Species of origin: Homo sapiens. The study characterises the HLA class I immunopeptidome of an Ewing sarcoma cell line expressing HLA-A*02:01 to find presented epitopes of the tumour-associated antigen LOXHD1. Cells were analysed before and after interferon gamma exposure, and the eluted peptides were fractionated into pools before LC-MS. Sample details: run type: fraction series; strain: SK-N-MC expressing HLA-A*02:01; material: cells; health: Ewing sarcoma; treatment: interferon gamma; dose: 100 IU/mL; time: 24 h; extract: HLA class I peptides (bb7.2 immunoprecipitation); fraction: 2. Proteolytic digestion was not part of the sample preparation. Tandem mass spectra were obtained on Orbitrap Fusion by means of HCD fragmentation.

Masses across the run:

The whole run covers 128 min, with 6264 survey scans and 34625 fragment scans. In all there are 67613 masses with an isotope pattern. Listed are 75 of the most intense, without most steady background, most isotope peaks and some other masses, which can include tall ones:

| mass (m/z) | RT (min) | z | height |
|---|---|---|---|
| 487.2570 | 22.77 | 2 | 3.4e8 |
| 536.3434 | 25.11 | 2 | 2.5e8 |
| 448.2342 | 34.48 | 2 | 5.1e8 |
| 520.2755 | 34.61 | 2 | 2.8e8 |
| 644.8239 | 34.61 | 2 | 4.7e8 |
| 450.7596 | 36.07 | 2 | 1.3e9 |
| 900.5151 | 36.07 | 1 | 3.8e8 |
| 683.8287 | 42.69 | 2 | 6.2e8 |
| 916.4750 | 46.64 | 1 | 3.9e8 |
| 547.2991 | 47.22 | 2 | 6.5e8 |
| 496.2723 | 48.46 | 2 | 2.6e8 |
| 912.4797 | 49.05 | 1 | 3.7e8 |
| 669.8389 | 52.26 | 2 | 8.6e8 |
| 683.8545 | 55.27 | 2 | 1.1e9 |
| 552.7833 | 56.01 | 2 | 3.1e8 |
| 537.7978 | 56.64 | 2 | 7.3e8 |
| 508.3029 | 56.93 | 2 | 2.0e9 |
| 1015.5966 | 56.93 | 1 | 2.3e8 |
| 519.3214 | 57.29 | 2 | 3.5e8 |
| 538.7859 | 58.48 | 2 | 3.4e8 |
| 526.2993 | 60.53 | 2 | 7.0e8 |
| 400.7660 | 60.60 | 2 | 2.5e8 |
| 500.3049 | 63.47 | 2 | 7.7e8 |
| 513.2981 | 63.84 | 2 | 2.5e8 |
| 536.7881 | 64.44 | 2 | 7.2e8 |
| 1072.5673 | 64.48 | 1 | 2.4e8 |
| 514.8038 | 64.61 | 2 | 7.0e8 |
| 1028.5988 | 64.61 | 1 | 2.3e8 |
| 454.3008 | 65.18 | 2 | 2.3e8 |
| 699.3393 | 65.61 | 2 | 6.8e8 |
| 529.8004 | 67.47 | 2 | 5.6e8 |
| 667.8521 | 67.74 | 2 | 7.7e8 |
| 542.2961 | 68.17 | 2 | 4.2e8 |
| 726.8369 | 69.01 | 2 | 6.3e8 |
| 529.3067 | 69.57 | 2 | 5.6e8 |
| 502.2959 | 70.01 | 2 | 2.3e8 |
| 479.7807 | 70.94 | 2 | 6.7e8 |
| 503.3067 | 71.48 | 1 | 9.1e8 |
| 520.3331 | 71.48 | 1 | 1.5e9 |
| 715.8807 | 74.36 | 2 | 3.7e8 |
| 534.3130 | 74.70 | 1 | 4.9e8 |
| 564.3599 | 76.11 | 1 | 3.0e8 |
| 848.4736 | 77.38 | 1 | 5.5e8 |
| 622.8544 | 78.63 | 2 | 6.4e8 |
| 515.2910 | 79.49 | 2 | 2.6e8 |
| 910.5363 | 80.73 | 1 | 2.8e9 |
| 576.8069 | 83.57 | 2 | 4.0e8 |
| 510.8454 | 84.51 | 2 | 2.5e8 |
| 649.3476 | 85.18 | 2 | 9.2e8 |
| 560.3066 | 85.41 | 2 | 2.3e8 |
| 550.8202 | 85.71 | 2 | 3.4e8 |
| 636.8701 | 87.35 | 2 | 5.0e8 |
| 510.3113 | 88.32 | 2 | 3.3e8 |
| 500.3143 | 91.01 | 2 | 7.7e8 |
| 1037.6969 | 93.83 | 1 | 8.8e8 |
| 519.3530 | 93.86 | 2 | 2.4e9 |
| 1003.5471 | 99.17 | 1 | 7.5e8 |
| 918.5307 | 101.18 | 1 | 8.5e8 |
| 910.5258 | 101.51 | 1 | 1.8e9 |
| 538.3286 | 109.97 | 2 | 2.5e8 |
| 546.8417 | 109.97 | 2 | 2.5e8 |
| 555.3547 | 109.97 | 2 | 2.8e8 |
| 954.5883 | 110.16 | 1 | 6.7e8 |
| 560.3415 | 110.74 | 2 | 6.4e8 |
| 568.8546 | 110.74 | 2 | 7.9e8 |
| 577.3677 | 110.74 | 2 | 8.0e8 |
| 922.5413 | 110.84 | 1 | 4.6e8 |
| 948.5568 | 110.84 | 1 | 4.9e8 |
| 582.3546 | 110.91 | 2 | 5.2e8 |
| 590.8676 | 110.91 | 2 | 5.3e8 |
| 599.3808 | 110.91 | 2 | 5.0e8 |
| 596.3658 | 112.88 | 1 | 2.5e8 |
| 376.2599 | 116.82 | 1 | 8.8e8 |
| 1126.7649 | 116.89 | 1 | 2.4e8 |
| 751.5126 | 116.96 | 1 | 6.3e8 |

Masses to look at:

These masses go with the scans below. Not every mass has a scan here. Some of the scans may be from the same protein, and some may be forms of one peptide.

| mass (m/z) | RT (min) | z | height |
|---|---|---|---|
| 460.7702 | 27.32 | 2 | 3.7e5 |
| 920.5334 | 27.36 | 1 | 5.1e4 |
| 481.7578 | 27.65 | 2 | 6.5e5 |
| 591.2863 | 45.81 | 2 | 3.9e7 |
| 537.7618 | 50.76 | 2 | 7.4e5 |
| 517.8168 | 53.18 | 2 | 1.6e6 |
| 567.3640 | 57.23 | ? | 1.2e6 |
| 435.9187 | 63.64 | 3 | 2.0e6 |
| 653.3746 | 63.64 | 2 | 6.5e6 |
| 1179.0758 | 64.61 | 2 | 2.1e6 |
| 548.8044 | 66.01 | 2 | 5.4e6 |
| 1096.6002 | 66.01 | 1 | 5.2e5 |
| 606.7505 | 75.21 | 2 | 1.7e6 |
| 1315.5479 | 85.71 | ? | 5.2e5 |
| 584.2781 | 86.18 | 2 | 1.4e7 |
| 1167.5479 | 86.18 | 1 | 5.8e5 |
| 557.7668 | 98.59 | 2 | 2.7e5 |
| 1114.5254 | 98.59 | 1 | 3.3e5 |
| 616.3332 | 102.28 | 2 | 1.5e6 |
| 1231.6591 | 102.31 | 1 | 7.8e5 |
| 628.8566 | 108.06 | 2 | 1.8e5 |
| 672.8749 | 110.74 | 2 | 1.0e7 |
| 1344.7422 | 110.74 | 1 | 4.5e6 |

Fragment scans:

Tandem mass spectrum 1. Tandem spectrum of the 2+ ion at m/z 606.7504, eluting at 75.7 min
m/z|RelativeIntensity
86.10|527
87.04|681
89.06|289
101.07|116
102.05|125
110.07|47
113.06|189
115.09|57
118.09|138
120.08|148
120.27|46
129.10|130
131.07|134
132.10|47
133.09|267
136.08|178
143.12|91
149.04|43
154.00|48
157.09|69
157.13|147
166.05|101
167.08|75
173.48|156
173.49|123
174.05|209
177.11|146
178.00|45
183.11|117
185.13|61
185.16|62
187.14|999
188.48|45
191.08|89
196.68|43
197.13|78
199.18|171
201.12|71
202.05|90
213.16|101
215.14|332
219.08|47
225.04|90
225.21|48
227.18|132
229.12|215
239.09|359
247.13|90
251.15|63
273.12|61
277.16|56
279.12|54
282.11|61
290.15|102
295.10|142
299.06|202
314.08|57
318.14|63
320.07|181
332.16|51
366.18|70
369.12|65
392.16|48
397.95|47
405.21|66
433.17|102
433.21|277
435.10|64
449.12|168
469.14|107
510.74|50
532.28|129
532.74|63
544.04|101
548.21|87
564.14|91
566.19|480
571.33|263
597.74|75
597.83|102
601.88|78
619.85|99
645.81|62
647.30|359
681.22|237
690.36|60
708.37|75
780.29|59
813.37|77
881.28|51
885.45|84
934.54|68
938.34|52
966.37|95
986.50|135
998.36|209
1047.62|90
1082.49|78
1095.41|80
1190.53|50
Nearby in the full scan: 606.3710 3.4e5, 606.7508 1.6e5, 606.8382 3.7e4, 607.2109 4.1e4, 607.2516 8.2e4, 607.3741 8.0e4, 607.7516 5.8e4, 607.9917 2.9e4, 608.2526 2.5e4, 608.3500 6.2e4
What each peak is: no assignments
ID: no confident match

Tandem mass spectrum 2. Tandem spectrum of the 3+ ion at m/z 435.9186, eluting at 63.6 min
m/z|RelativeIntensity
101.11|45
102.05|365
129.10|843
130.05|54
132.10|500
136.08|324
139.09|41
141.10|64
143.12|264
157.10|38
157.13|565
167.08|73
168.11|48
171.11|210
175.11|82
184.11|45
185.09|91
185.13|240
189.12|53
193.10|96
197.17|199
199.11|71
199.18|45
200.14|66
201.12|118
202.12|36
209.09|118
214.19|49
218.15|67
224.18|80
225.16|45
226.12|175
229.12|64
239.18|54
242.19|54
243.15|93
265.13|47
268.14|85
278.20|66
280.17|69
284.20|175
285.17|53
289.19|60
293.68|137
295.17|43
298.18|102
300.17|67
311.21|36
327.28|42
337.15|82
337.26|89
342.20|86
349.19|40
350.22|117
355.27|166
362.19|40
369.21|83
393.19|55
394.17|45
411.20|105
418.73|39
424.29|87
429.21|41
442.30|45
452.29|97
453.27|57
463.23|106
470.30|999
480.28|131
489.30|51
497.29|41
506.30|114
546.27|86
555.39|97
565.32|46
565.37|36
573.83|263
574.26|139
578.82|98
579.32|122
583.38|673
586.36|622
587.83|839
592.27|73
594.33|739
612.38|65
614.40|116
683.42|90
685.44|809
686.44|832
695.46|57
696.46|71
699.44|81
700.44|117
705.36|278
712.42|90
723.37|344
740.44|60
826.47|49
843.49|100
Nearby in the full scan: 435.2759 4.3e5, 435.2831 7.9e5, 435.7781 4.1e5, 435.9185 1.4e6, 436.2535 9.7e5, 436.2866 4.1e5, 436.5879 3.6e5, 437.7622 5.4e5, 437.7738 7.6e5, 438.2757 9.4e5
What each peak is:
  132.10 y1
  295.17 y2
  480.28 y4
  594.33 y5
  723.37 y6
  362.19 y6++
  418.73 y7++
  242.19 b2
  355.27 b3
  470.30 b4
  583.38 b5
  712.42 b6
  826.47 b7
  506.30 b9++
  587.83 b10++
  705.36 y6-H2O
  224.18 b2-H2O
  225.16 b2-NH3
  337.26 b3-H2O
  452.29 b4-H2O
  453.27 b4-NH3
  565.37 b5-H2O
  497.29 b9-H2O++
  578.82 b10-H2O++
  579.32 b10-NH3++
  101.11 a1
  214.19 a2
  327.28 a3
  442.30 a4
  555.39 a5
  300.17 int(NKG)
  342.20 int(LLD)
  349.19 int(KGY)
  429.21 int(ENKG)
  463.23 int(NKGY)
  102.05 Imm-E
  136.08 Imm-Y
ID: KLLDIENKGYL
Confidence in the match: 99%
Next best: none close
Another precursor seems to contribute: GLLPSLAKA (2+), giving b2 171.11, y2 218.15, b3 284.20, y3 289.19, y5 489.30, y6 586.36, y7 699.44

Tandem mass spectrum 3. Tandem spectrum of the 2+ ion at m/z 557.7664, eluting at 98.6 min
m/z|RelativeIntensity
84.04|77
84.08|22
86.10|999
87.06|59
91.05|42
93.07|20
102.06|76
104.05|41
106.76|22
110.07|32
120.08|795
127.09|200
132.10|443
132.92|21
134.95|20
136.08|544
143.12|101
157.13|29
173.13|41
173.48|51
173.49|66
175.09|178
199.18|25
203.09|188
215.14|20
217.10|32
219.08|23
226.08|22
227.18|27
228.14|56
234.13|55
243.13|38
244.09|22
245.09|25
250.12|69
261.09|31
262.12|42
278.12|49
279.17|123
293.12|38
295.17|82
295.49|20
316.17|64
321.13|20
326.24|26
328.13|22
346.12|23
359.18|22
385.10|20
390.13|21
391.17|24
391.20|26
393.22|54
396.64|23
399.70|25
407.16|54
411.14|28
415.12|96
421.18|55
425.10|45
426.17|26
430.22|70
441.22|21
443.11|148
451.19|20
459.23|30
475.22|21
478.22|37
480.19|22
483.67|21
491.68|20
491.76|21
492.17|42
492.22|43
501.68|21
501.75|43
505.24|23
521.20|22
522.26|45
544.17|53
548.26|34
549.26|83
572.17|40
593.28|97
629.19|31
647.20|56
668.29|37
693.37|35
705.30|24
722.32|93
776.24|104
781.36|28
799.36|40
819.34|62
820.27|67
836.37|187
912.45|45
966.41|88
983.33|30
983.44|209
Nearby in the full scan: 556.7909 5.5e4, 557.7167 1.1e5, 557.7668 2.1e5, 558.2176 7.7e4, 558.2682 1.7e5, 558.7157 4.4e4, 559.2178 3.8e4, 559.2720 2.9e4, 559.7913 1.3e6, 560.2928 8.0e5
What each peak is:
  132.10 y1
  279.17 y2
  393.22 y3
  522.26 y4
  799.36 y6
  912.45 y7
  203.09 b2
  316.17 b3
  430.22 b4
  593.28 b5
  722.32 b6
  836.37 b7
  983.44 b8
  668.29 y5-NH3
  781.36 y6-H2O
  705.30 b6-NH3
  819.34 b7-NH3
  966.41 b8-NH3
  175.09 a2
  549.26 prec-NH3++
  226.08 int(EN-H2O)
  228.14 int(IN)
  234.13 int(NF-CO)
  244.09 int(EN)
  250.12 int(NY-CO)
  262.12 int(NF)
  278.12 int(NY)
  293.12 int(YE)
  359.18 int(MIN)
  391.17 int(ENF)
  391.20 int(INY)
  407.16 int(NYE)
  521.20 int(NYEN)
  84.04 Imm-E-H2O
  86.10 Imm-L/I
  87.06 Imm-N
  102.06 Imm-E
  104.05 Imm-M
  120.08 Imm-F
  136.08 Imm-Y
ID: AMINYENFL
Confidence in the match: 99%
Next best: none close

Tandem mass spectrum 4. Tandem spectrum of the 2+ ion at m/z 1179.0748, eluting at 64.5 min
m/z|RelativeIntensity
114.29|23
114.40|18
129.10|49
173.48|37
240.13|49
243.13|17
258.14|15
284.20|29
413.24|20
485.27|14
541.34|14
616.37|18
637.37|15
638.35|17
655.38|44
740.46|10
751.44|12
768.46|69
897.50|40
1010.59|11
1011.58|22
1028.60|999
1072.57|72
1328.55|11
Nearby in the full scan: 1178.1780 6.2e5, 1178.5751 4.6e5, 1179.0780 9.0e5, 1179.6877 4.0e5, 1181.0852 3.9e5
What each peak is: no assignments
ID: unknown

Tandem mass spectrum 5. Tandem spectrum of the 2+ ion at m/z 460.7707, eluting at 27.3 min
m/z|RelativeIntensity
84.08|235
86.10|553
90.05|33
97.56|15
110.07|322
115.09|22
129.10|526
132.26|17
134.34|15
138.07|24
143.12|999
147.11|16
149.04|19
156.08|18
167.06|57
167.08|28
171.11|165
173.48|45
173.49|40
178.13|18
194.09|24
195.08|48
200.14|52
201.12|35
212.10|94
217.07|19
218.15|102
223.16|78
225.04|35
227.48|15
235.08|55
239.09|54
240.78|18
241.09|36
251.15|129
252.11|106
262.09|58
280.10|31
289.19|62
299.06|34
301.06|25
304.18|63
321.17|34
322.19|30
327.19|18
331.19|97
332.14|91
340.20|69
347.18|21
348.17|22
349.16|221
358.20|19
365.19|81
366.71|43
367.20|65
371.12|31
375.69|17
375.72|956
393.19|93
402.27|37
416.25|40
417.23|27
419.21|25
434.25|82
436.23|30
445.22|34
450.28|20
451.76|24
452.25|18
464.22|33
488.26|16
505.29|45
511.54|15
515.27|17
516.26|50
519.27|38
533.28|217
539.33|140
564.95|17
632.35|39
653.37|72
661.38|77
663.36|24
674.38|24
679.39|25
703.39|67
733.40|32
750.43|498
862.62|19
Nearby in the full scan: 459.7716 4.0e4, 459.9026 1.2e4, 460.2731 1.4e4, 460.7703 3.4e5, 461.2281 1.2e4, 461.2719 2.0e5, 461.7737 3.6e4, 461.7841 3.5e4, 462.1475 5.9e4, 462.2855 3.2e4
What each peak is:
  90.05 y1
  218.15 y2
  289.19 y3
  402.27 y4
  539.33 y5
  653.37 y6
  327.19 y6++
  750.43 y7
  375.72 y7++
  171.11 b2
  519.27 b5
  632.35 b6
  703.39 b7
  416.25 b8++
  200.14 y2-H2O
  201.12 y2-NH3
  733.40 y7-NH3
  367.20 y7-NH3++
  143.12 a2
  451.76 prec-H2O++
  452.25 prec-NH3++
  212.10 int(PN)
  223.16 int(HL-CO)
  251.15 int(HL)
  252.11 int(NH)
  322.19 int(HLA)
  349.16 int(PNH)
  365.19 int(NHL)
  436.23 int(NHLA)
  450.28 int(HLAK)
  533.28 int(PNHLA)
  661.38 int(PNHLAK)
  84.08 Imm-K-NH3
  86.10 Imm-L/I
  110.07 Imm-H
ID: GLPNHLAKA
Confidence in the match: 99%
Next best: none close

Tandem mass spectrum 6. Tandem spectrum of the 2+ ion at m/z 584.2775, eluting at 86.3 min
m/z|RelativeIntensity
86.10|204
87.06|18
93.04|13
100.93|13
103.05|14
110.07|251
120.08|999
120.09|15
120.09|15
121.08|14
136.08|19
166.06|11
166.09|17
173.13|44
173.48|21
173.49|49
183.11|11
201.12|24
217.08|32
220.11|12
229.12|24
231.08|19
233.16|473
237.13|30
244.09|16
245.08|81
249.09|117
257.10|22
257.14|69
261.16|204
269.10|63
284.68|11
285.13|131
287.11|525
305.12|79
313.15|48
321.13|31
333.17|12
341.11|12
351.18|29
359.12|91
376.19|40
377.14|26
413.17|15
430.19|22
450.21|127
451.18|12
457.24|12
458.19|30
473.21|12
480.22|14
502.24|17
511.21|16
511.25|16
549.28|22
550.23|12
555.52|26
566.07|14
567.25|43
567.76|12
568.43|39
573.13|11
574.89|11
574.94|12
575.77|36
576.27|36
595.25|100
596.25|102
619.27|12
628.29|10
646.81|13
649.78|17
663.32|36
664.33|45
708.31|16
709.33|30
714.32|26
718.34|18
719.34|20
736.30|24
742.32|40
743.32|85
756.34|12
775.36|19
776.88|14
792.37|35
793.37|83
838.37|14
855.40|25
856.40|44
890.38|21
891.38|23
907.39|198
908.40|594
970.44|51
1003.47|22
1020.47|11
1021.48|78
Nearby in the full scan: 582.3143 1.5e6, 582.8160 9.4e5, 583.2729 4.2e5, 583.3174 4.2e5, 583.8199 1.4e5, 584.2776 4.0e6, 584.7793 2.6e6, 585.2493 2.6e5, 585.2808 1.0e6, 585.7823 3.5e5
What each peak is:
  166.09 y1
  313.15 y2
  450.21 y3
  549.28 y4
  663.32 y5
  792.37 y6
  907.39 y7
  1020.47 y8
  261.16 b2
  376.19 b3
  619.27 b5
  718.34 b6
  855.40 b7
  838.37 b7-NH3
  233.16 a2
  201.12 int(LD-CO)
  217.08 int(DE-CO)
  229.12 int(LD)
  237.13 int(VH)
  244.09 int(EN)
  245.08 int(DE)
  257.14 int(HF-CO)
  285.13 int(HF)
  341.11 int(DEN-H2O)
  351.18 int(NVH)
  359.12 int(DEN)
  458.19 int(DENV)
  480.22 int(ENVH)
  86.10 Imm-L/I
  87.06 Imm-N
  110.07 Imm-H
  120.08 Imm-F
ID: FLDENVHFF
Confidence in the match: 99%
Next best: none close

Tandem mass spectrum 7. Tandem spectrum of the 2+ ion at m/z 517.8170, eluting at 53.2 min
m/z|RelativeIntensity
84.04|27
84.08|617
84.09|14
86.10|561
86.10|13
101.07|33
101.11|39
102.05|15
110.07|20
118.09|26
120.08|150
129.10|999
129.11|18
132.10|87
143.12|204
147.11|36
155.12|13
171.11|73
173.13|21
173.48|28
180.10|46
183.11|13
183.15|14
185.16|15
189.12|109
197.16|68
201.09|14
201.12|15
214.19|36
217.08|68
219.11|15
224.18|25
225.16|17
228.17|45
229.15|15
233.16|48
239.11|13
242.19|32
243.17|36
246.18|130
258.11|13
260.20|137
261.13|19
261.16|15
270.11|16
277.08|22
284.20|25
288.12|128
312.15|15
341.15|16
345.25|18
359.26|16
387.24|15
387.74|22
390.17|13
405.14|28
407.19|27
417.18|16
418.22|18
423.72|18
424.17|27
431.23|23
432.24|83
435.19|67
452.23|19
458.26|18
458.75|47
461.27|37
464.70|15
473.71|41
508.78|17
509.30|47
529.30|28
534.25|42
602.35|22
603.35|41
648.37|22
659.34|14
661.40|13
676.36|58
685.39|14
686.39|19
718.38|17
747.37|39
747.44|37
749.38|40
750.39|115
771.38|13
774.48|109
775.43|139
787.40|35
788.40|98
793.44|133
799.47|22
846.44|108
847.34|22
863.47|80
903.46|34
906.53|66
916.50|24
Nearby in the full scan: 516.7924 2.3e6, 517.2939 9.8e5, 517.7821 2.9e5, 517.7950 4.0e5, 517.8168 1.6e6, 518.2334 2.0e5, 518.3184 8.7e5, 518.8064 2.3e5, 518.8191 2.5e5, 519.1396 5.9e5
What each peak is:
  132.10 y1
  260.20 y2
  359.26 y3
  793.44 y7
  906.53 y8
  242.19 b2
  458.26 b4
  529.30 b5
  676.36 b6
  775.43 b7
  243.17 y2-NH3
  224.18 b2-H2O
  225.16 b2-NH3
  659.34 b6-NH3
  101.11 a1
  214.19 a2
  648.37 a6
  747.44 a7
  509.30 prec-NH3++
  270.11 int(SEA-H2O)
  288.12 int(SEA)
  435.19 int(SEAF)
  84.04 Imm-E-H2O
  84.08 Imm-K-NH3
  86.10 Imm-L/I
  102.05 Imm-E
  120.08 Imm-F
ID: KISEAFVKI
Confidence in the match: 99%
Next best: none close
Another precursor seems to contribute: GLIM[Oxidation]EQVKV (2+), giving y1 118.09, b2 171.11, y2 246.18, b3 284.20, y3 345.25, b4 431.23, y5 602.35, y6 749.38, b7 787.40

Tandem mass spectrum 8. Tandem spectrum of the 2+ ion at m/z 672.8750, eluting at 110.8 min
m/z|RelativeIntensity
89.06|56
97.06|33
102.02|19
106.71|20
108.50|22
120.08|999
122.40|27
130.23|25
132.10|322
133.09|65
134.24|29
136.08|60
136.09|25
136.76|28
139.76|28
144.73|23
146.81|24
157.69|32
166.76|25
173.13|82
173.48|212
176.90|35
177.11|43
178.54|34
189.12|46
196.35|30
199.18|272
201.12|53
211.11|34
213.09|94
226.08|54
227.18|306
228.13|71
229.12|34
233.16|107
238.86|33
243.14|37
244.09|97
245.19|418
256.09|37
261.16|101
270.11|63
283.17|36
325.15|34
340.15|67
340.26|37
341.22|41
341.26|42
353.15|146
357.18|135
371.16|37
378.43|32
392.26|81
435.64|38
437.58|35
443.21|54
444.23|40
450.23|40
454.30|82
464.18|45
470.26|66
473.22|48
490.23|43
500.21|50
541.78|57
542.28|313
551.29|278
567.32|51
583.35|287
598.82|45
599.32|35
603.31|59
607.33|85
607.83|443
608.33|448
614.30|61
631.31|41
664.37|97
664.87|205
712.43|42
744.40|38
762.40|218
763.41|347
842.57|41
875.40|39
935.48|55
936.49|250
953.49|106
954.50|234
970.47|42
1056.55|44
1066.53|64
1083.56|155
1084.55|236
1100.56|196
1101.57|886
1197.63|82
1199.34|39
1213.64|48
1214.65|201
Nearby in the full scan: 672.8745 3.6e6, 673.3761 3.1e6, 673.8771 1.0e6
What each peak is:
  132.10 y1
  245.19 y2
  392.26 y3
  762.40 y7
  227.18 b2
  340.26 b3
  454.30 b4
  583.35 b5
  953.49 b9
  1100.56 b10
  1213.64 b11
  744.40 y7-H2O
  935.48 b9-H2O
  199.18 a2
  213.09 int(PD)
  226.08 int(NE-H2O)
  228.13 int(LN)
  233.16 int(FL-CO)
  244.09 int(NE)
  261.16 int(FL)
  270.11 int(PDG)
  341.22 int(LLN)
  357.18 int(LNE)
  371.16 int(PDGT)
  470.26 int(LLNE)
  631.31 int(PDGTFL)
  120.08 Imm-F
ID: LLLNEPDGTFLL
Confidence in the match: 99%
Next best: none close

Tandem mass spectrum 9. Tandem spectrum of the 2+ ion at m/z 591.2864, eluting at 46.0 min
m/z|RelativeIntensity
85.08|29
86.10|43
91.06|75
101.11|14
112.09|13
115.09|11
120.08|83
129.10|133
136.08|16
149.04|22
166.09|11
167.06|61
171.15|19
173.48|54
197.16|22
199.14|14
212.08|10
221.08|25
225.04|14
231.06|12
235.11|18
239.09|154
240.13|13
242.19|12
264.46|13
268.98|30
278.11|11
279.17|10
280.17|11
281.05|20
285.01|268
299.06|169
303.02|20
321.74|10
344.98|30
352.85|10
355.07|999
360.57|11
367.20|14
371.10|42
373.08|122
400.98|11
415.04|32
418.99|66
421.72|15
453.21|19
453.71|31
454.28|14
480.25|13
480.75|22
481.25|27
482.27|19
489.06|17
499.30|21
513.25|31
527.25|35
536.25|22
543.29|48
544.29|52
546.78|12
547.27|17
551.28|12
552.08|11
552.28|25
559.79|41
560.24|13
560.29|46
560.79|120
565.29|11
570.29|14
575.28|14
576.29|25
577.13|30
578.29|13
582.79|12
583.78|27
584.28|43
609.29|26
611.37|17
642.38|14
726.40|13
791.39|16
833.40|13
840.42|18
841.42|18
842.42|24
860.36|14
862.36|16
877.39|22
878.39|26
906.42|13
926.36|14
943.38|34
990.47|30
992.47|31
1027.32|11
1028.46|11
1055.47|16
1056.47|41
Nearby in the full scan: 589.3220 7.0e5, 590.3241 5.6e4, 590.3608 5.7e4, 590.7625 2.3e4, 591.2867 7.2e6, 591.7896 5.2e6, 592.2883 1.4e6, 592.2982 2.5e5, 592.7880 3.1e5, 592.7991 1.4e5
What each peak is: no assignments
ID: not identified

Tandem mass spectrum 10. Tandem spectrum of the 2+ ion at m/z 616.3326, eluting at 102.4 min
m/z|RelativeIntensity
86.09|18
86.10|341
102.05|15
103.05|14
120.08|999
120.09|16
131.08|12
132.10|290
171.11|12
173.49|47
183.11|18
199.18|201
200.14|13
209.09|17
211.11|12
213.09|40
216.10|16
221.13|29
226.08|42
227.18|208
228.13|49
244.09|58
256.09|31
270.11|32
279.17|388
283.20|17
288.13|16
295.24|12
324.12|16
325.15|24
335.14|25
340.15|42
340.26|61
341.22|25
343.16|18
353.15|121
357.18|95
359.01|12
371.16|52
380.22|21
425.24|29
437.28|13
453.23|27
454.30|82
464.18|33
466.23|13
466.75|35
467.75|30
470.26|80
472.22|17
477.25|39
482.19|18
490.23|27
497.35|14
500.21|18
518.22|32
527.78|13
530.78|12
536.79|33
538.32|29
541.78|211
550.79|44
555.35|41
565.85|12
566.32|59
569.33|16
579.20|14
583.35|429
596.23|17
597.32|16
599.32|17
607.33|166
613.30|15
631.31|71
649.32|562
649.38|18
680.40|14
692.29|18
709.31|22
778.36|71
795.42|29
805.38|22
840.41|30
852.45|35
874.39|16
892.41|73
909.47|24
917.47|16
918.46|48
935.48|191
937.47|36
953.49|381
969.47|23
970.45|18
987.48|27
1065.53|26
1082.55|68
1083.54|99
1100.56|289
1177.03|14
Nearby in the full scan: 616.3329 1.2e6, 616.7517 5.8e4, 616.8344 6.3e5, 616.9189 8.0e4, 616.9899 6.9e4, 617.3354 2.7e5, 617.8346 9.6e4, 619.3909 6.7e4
Compared with scan 8, the neutral mass is about 113.08 Da lighter. Shared peaks include scan 8's b2, b3, b4, b5, b9, b10 and y1. Moved by the same mass: scan 8's y3 to 279.17 (y2 here), y7 to 649.32 (y6 here).
What each peak is:
  132.10 y1
  279.17 y2
  380.22 y3
  649.32 y6
  778.36 y7
  892.41 y8
  227.18 b2
  340.26 b3
  454.30 b4
  583.35 b5
  680.40 b6
  795.42 b7
  852.45 b8
  953.49 b9
  1100.56 b10
  631.31 y6-H2O
  874.39 y8-H2O
  987.48 y9-H2O
  437.28 b4-NH3
  566.32 b5-NH3
  935.48 b9-H2O
  1082.55 b10-H2O
  1083.54 b10-NH3
  199.18 a2
  555.35 a5
  607.33 prec-H2O++
  200.14 int(LN-CO)
  213.09 int(PD)
  216.10 int(NE-CO)
  226.08 int(NE-H2O)
  228.13 int(LN)
  244.09 int(NE)
  270.11 int(PDG)
  341.22 int(LLN)
  357.18 int(LNE)
  371.16 int(PDGT)
  470.26 int(LLNE)
  518.22 int(PDGTF)
  86.10 Imm-L/I
  102.05 Imm-E
  120.08 Imm-F
ID: LLLNEPDGTFL
Confidence in the match: 99%
Next best: none close

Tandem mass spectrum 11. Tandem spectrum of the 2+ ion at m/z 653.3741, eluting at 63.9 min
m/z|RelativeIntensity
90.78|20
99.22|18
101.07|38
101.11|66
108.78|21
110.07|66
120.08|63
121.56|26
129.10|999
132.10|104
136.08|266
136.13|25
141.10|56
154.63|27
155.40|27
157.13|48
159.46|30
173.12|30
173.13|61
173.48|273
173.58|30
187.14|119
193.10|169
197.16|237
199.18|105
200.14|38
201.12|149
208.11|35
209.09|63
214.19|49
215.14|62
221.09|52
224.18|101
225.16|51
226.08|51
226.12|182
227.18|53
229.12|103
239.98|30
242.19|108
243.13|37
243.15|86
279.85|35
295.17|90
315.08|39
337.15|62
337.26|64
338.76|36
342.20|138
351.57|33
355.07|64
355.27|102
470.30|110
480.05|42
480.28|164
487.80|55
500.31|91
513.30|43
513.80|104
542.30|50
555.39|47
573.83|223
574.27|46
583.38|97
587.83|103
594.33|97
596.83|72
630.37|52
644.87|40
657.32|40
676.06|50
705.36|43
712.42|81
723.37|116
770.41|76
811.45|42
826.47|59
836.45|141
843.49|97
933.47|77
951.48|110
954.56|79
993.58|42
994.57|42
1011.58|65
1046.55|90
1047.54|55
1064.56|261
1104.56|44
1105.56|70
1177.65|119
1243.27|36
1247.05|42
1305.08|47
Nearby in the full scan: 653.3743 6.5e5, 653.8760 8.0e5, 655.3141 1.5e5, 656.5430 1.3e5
Same neutral mass as scan 2, at another charge and at about the same time. Recurring here: scan 2's b6, b7, b10++, y1, y2, y4, y5 and y6.
What each peak is:
  132.10 y1
  295.17 y2
  480.28 y4
  594.33 y5
  723.37 y6
  836.45 y7
  951.48 y8
  1064.56 y9
  1177.65 y10
  242.19 b2
  355.27 b3
  470.30 b4
  583.38 b5
  712.42 b6
  826.47 b7
  954.56 b8
  1011.58 b9
  587.83 b10++
  705.36 y6-H2O
  933.47 y8-H2O
  1046.55 y9-H2O
  1047.54 y9-NH3
  224.18 b2-H2O
  225.16 b2-NH3
  337.26 b3-H2O
  993.58 b9-H2O
  101.11 a1
  214.19 a2
  555.39 a5
  342.20 int(LLD)
  136.08 Imm-Y
ID: KLLDIENKGYL
Confidence in the match: 99%
Next best: none close

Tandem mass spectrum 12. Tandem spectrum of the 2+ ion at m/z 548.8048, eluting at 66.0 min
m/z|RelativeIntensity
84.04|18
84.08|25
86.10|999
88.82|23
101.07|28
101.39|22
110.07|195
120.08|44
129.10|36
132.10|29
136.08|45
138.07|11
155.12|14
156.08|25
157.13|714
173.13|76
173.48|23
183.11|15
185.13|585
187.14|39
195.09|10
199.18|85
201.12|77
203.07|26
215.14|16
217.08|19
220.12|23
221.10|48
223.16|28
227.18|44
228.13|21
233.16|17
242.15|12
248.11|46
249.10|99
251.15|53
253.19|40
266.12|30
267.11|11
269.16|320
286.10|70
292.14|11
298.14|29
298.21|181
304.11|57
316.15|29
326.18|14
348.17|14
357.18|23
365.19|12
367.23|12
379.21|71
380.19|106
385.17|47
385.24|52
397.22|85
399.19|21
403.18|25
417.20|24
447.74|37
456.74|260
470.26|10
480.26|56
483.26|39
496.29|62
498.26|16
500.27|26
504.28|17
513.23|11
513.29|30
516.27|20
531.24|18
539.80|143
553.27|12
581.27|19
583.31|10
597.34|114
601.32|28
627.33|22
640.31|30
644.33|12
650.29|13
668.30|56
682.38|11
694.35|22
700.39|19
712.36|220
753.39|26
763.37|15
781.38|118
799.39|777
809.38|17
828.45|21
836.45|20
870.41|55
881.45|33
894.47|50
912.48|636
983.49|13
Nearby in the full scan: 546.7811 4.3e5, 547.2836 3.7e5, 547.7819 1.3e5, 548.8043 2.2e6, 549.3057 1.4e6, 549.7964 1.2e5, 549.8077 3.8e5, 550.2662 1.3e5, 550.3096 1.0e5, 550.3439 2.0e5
What each peak is:
  132.10 y1
  269.16 y2
  397.22 y3
  496.29 y4
  597.34 y5
  712.36 y6
  799.39 y7
  912.48 y8
  456.74 y8++
  513.29 y9++
  185.13 b2
  298.21 b3
  385.24 b4
  500.27 b5
  601.32 b6
  700.39 b7
  828.45 b8
  483.26 b9++
  251.15 y2-H2O
  379.21 y3-H2O
  380.19 y3-NH3
  694.35 y6-H2O
  781.38 y7-H2O
  894.47 y8-H2O
  447.74 y8-H2O++
  504.28 y9-H2O++
  367.23 b4-H2O
  583.31 b6-H2O
  682.38 b7-H2O
  157.13 a2
  539.80 prec-H2O++
  173.13 int(LS-CO)
  183.11 int(LS-H2O)
  201.12 int(LS)
  203.07 int(SD)
  217.08 int(DT)
  228.13 int(VQ)
  266.12 int(QH)
  286.10 int(SDT-H2O)
  298.14 int(LSD-H2O)
  304.11 int(SDT)
  316.15 int(LSD)
  365.19 int(VQH)
  403.18 int(SDTV)
  417.20 int(LSDT)
  84.04 Imm-Q-NH3
  86.10 Imm-L/I
  101.07 Imm-Q
  110.07 Imm-H
ID: ALLSDTVQHL
Confidence in the match: 99%
Next best: none close
Another precursor seems to contribute: ILNEFPGHGL (2+), giving b2 227.18, y3 326.18, b4 470.26, y5 480.26, y6 627.33, y8 870.41, y9 983.49

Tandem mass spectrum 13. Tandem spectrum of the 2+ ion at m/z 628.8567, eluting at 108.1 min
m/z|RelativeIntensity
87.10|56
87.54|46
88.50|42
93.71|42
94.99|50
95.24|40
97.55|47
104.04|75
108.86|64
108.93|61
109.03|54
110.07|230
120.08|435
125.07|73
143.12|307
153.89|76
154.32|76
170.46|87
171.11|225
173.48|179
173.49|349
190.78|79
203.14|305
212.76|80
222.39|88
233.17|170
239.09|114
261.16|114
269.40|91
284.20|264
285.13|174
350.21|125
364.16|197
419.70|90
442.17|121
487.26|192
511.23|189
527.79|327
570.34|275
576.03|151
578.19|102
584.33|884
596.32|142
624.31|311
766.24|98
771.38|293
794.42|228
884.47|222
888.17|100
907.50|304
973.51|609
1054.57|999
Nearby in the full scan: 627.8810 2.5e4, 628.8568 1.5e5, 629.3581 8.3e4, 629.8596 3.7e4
What each peak is:
  203.14 y2
  350.21 y3
  973.51 y8
  487.26 y8++
  171.11 b2
  284.20 b3
  794.42 b7
  907.50 b8
  1054.57 b9
  527.79 b9++
  584.33 b10++
  143.12 a2
  233.17 int(FL-CO)
  261.16 int(FL)
  285.13 int(HF)
  364.16 int(PEH)
  511.23 int(PEHF)
  624.31 int(PEHFL)
  771.38 int(PEHFLF)
  110.07 Imm-H
  120.08 Imm-F
ID: GLLPEHFLFLA
Confidence in the match: 99%
Next best: none close

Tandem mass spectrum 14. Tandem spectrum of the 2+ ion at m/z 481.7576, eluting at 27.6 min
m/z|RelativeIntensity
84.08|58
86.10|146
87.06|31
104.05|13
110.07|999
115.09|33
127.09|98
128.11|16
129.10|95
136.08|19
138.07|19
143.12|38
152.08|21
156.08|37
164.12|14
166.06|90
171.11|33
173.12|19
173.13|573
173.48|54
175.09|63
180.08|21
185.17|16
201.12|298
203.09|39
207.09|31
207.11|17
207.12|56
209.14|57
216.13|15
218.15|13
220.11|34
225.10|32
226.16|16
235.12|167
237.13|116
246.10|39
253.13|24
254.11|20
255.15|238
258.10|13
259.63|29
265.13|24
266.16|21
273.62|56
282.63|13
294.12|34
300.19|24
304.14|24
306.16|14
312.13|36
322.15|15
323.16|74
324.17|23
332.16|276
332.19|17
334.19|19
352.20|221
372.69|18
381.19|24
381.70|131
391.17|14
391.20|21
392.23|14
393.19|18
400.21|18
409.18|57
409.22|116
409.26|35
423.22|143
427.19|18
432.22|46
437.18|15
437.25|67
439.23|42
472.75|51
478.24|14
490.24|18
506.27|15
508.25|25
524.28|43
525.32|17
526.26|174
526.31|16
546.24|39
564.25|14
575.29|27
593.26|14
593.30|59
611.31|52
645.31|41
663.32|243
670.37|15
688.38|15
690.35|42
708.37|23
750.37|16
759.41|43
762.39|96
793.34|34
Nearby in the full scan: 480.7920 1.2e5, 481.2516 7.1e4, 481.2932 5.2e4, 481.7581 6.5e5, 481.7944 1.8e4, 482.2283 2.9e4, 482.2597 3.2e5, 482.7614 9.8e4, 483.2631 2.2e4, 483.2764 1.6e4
What each peak is:
  255.15 y2
  352.20 y3
  439.23 y4
  526.26 y5
  663.32 y6
  332.16 y6++
  762.39 y7
  381.70 y7++
  201.12 b2
  300.19 b3
  437.25 b4
  524.28 b5
  611.31 b6
  708.37 b7
  423.22 b8++
  237.13 y2-H2O
  334.19 y3-H2O
  508.25 y5-H2O
  645.31 y6-H2O
  323.16 y6-H2O++
  372.69 y7-H2O++
  506.27 b5-H2O
  593.30 b6-H2O
  690.35 b7-H2O
  173.13 a2
  409.26 a4
  472.75 prec-H2O++
  207.09 int(HS-H2O)
  207.12 int(PH-CO)
  225.10 int(HS)
  235.12 int(PH)
  294.12 int(HSS-H2O)
  304.14 int(SPH-H2O)
  306.16 int(VHS-H2O)
  312.13 int(HSS)
  322.15 int(SPH)
  324.17 int(VHS)
  409.18 int(HSSP)
  86.10 Imm-L/I
  110.07 Imm-H
ID: SLVHSSPHV
Confidence in the match: 99%
Next best: none close

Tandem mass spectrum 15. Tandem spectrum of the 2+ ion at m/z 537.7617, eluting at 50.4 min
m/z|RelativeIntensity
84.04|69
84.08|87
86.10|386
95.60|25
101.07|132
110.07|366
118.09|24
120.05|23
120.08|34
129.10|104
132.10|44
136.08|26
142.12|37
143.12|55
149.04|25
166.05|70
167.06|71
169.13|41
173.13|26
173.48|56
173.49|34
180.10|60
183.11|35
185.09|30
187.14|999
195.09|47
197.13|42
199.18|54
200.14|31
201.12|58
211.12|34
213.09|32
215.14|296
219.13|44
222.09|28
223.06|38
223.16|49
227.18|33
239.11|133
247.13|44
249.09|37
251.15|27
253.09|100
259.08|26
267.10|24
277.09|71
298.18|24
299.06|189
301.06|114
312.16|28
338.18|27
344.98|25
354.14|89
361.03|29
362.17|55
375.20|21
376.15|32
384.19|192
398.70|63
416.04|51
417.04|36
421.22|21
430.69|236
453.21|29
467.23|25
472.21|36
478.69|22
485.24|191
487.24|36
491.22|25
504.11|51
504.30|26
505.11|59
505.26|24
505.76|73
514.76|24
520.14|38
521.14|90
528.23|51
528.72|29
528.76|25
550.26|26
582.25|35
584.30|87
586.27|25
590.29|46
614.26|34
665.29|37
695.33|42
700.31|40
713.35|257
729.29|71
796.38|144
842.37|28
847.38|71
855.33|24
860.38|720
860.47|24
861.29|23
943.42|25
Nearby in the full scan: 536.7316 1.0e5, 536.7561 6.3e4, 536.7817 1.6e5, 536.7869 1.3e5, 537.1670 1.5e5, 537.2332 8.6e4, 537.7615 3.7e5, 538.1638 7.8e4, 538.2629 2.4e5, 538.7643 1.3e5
What each peak is:
  132.10 y1
  247.13 y2
  485.24 y4
  713.35 y6
  860.38 y7
  430.69 y7++
  487.24 y8++
  215.14 b2
  362.17 b3
  590.29 b5
  943.42 b8
  472.21 b8++
  467.23 y4-H2O
  695.33 y6-H2O
  796.38 y7-CH4SO
  842.37 y7-H2O
  398.70 y7-CH4SO++
  197.13 b2-H2O
  298.18 b3-CH4SO
  187.14 a2
  505.76 prec-CH4SO++
  528.76 prec-H2O++
  211.12 int(HT-CO)
  239.11 int(HT)
  354.14 int(HTD)
  376.15 int(M[Oxidation]VE)
  84.04 Imm-E-H2O
  86.10 Imm-L/I
  110.07 Imm-H
ID: TLM[Oxidation]VEHTDI
Confidence in the match: 70%
Next best: TLM[Oxidation]EVHTDI, probability 25%
The peaks leave doubt about the order of one residue pair.

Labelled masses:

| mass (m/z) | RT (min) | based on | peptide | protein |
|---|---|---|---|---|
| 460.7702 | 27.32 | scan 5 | GLPNHLAKA | DTX3L |
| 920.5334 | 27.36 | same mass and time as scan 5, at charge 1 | GLPNHLAKA | DTX3L |
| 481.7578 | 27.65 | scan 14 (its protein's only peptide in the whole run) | SLVHSSPHV | PTGFRN (rests on one peptide) |
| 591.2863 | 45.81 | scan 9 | unknown | - |
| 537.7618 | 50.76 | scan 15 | TLM[Oxidation]VEHTDI (uncertain) | ABRAXAS1, if the peptide is right |
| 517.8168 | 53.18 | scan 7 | KISEAFVKI | DTX3L |
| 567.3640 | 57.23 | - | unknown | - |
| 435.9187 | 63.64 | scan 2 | KLLDIENKGYL | PPP2R3C |
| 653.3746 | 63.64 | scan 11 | KLLDIENKGYL | PPP2R3C |
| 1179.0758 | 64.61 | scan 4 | unknown | - |
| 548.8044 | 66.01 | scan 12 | ALLSDTVQHL | STAT6 |
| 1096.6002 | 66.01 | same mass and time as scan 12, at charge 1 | ALLSDTVQHL | STAT6 |
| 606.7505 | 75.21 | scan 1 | unknown | - |
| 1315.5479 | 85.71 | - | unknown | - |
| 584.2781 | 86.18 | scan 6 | FLDENVHFF | DPP9 |
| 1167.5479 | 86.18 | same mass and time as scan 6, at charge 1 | FLDENVHFF | DPP9 |
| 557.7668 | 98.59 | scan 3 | AMINYENFL | PPP2R3C |
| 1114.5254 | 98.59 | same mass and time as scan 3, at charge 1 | AMINYENFL | PPP2R3C |
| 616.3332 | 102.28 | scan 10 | LLLNEPDGTFL | STAT6 |
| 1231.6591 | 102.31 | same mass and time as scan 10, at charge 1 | LLLNEPDGTFL | STAT6 |
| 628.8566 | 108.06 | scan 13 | GLLPEHFLFLA | STAT6 |
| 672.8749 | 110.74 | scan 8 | LLLNEPDGTFLL | STAT6 |
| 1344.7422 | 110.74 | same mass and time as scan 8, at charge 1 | LLLNEPDGTFLL | STAT6 |

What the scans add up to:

- Scans 2, 3 and 11: 2 peptides of Serine/threonine-protein phosphatase 2A regulatory subunit B'' subunit gamma (PPP2R3C, Q969Q6). These scans cover residues 116-124 and 351-361 of its 453 residues.
- Scans 5 and 7: 2 peptides of E3 ubiquitin-protein ligase DTX3L (DTX3L, Q8TDB6). These scans cover residues 356-364 and 494-502 of its 740 residues.
- Scans 8, 10, 12 and 13: 4 peptides of Signal transducer and activator of transcription 6 (STAT6, P42226). These scans cover residues 55-64, 468-478 and 550-561 of its 847 residues.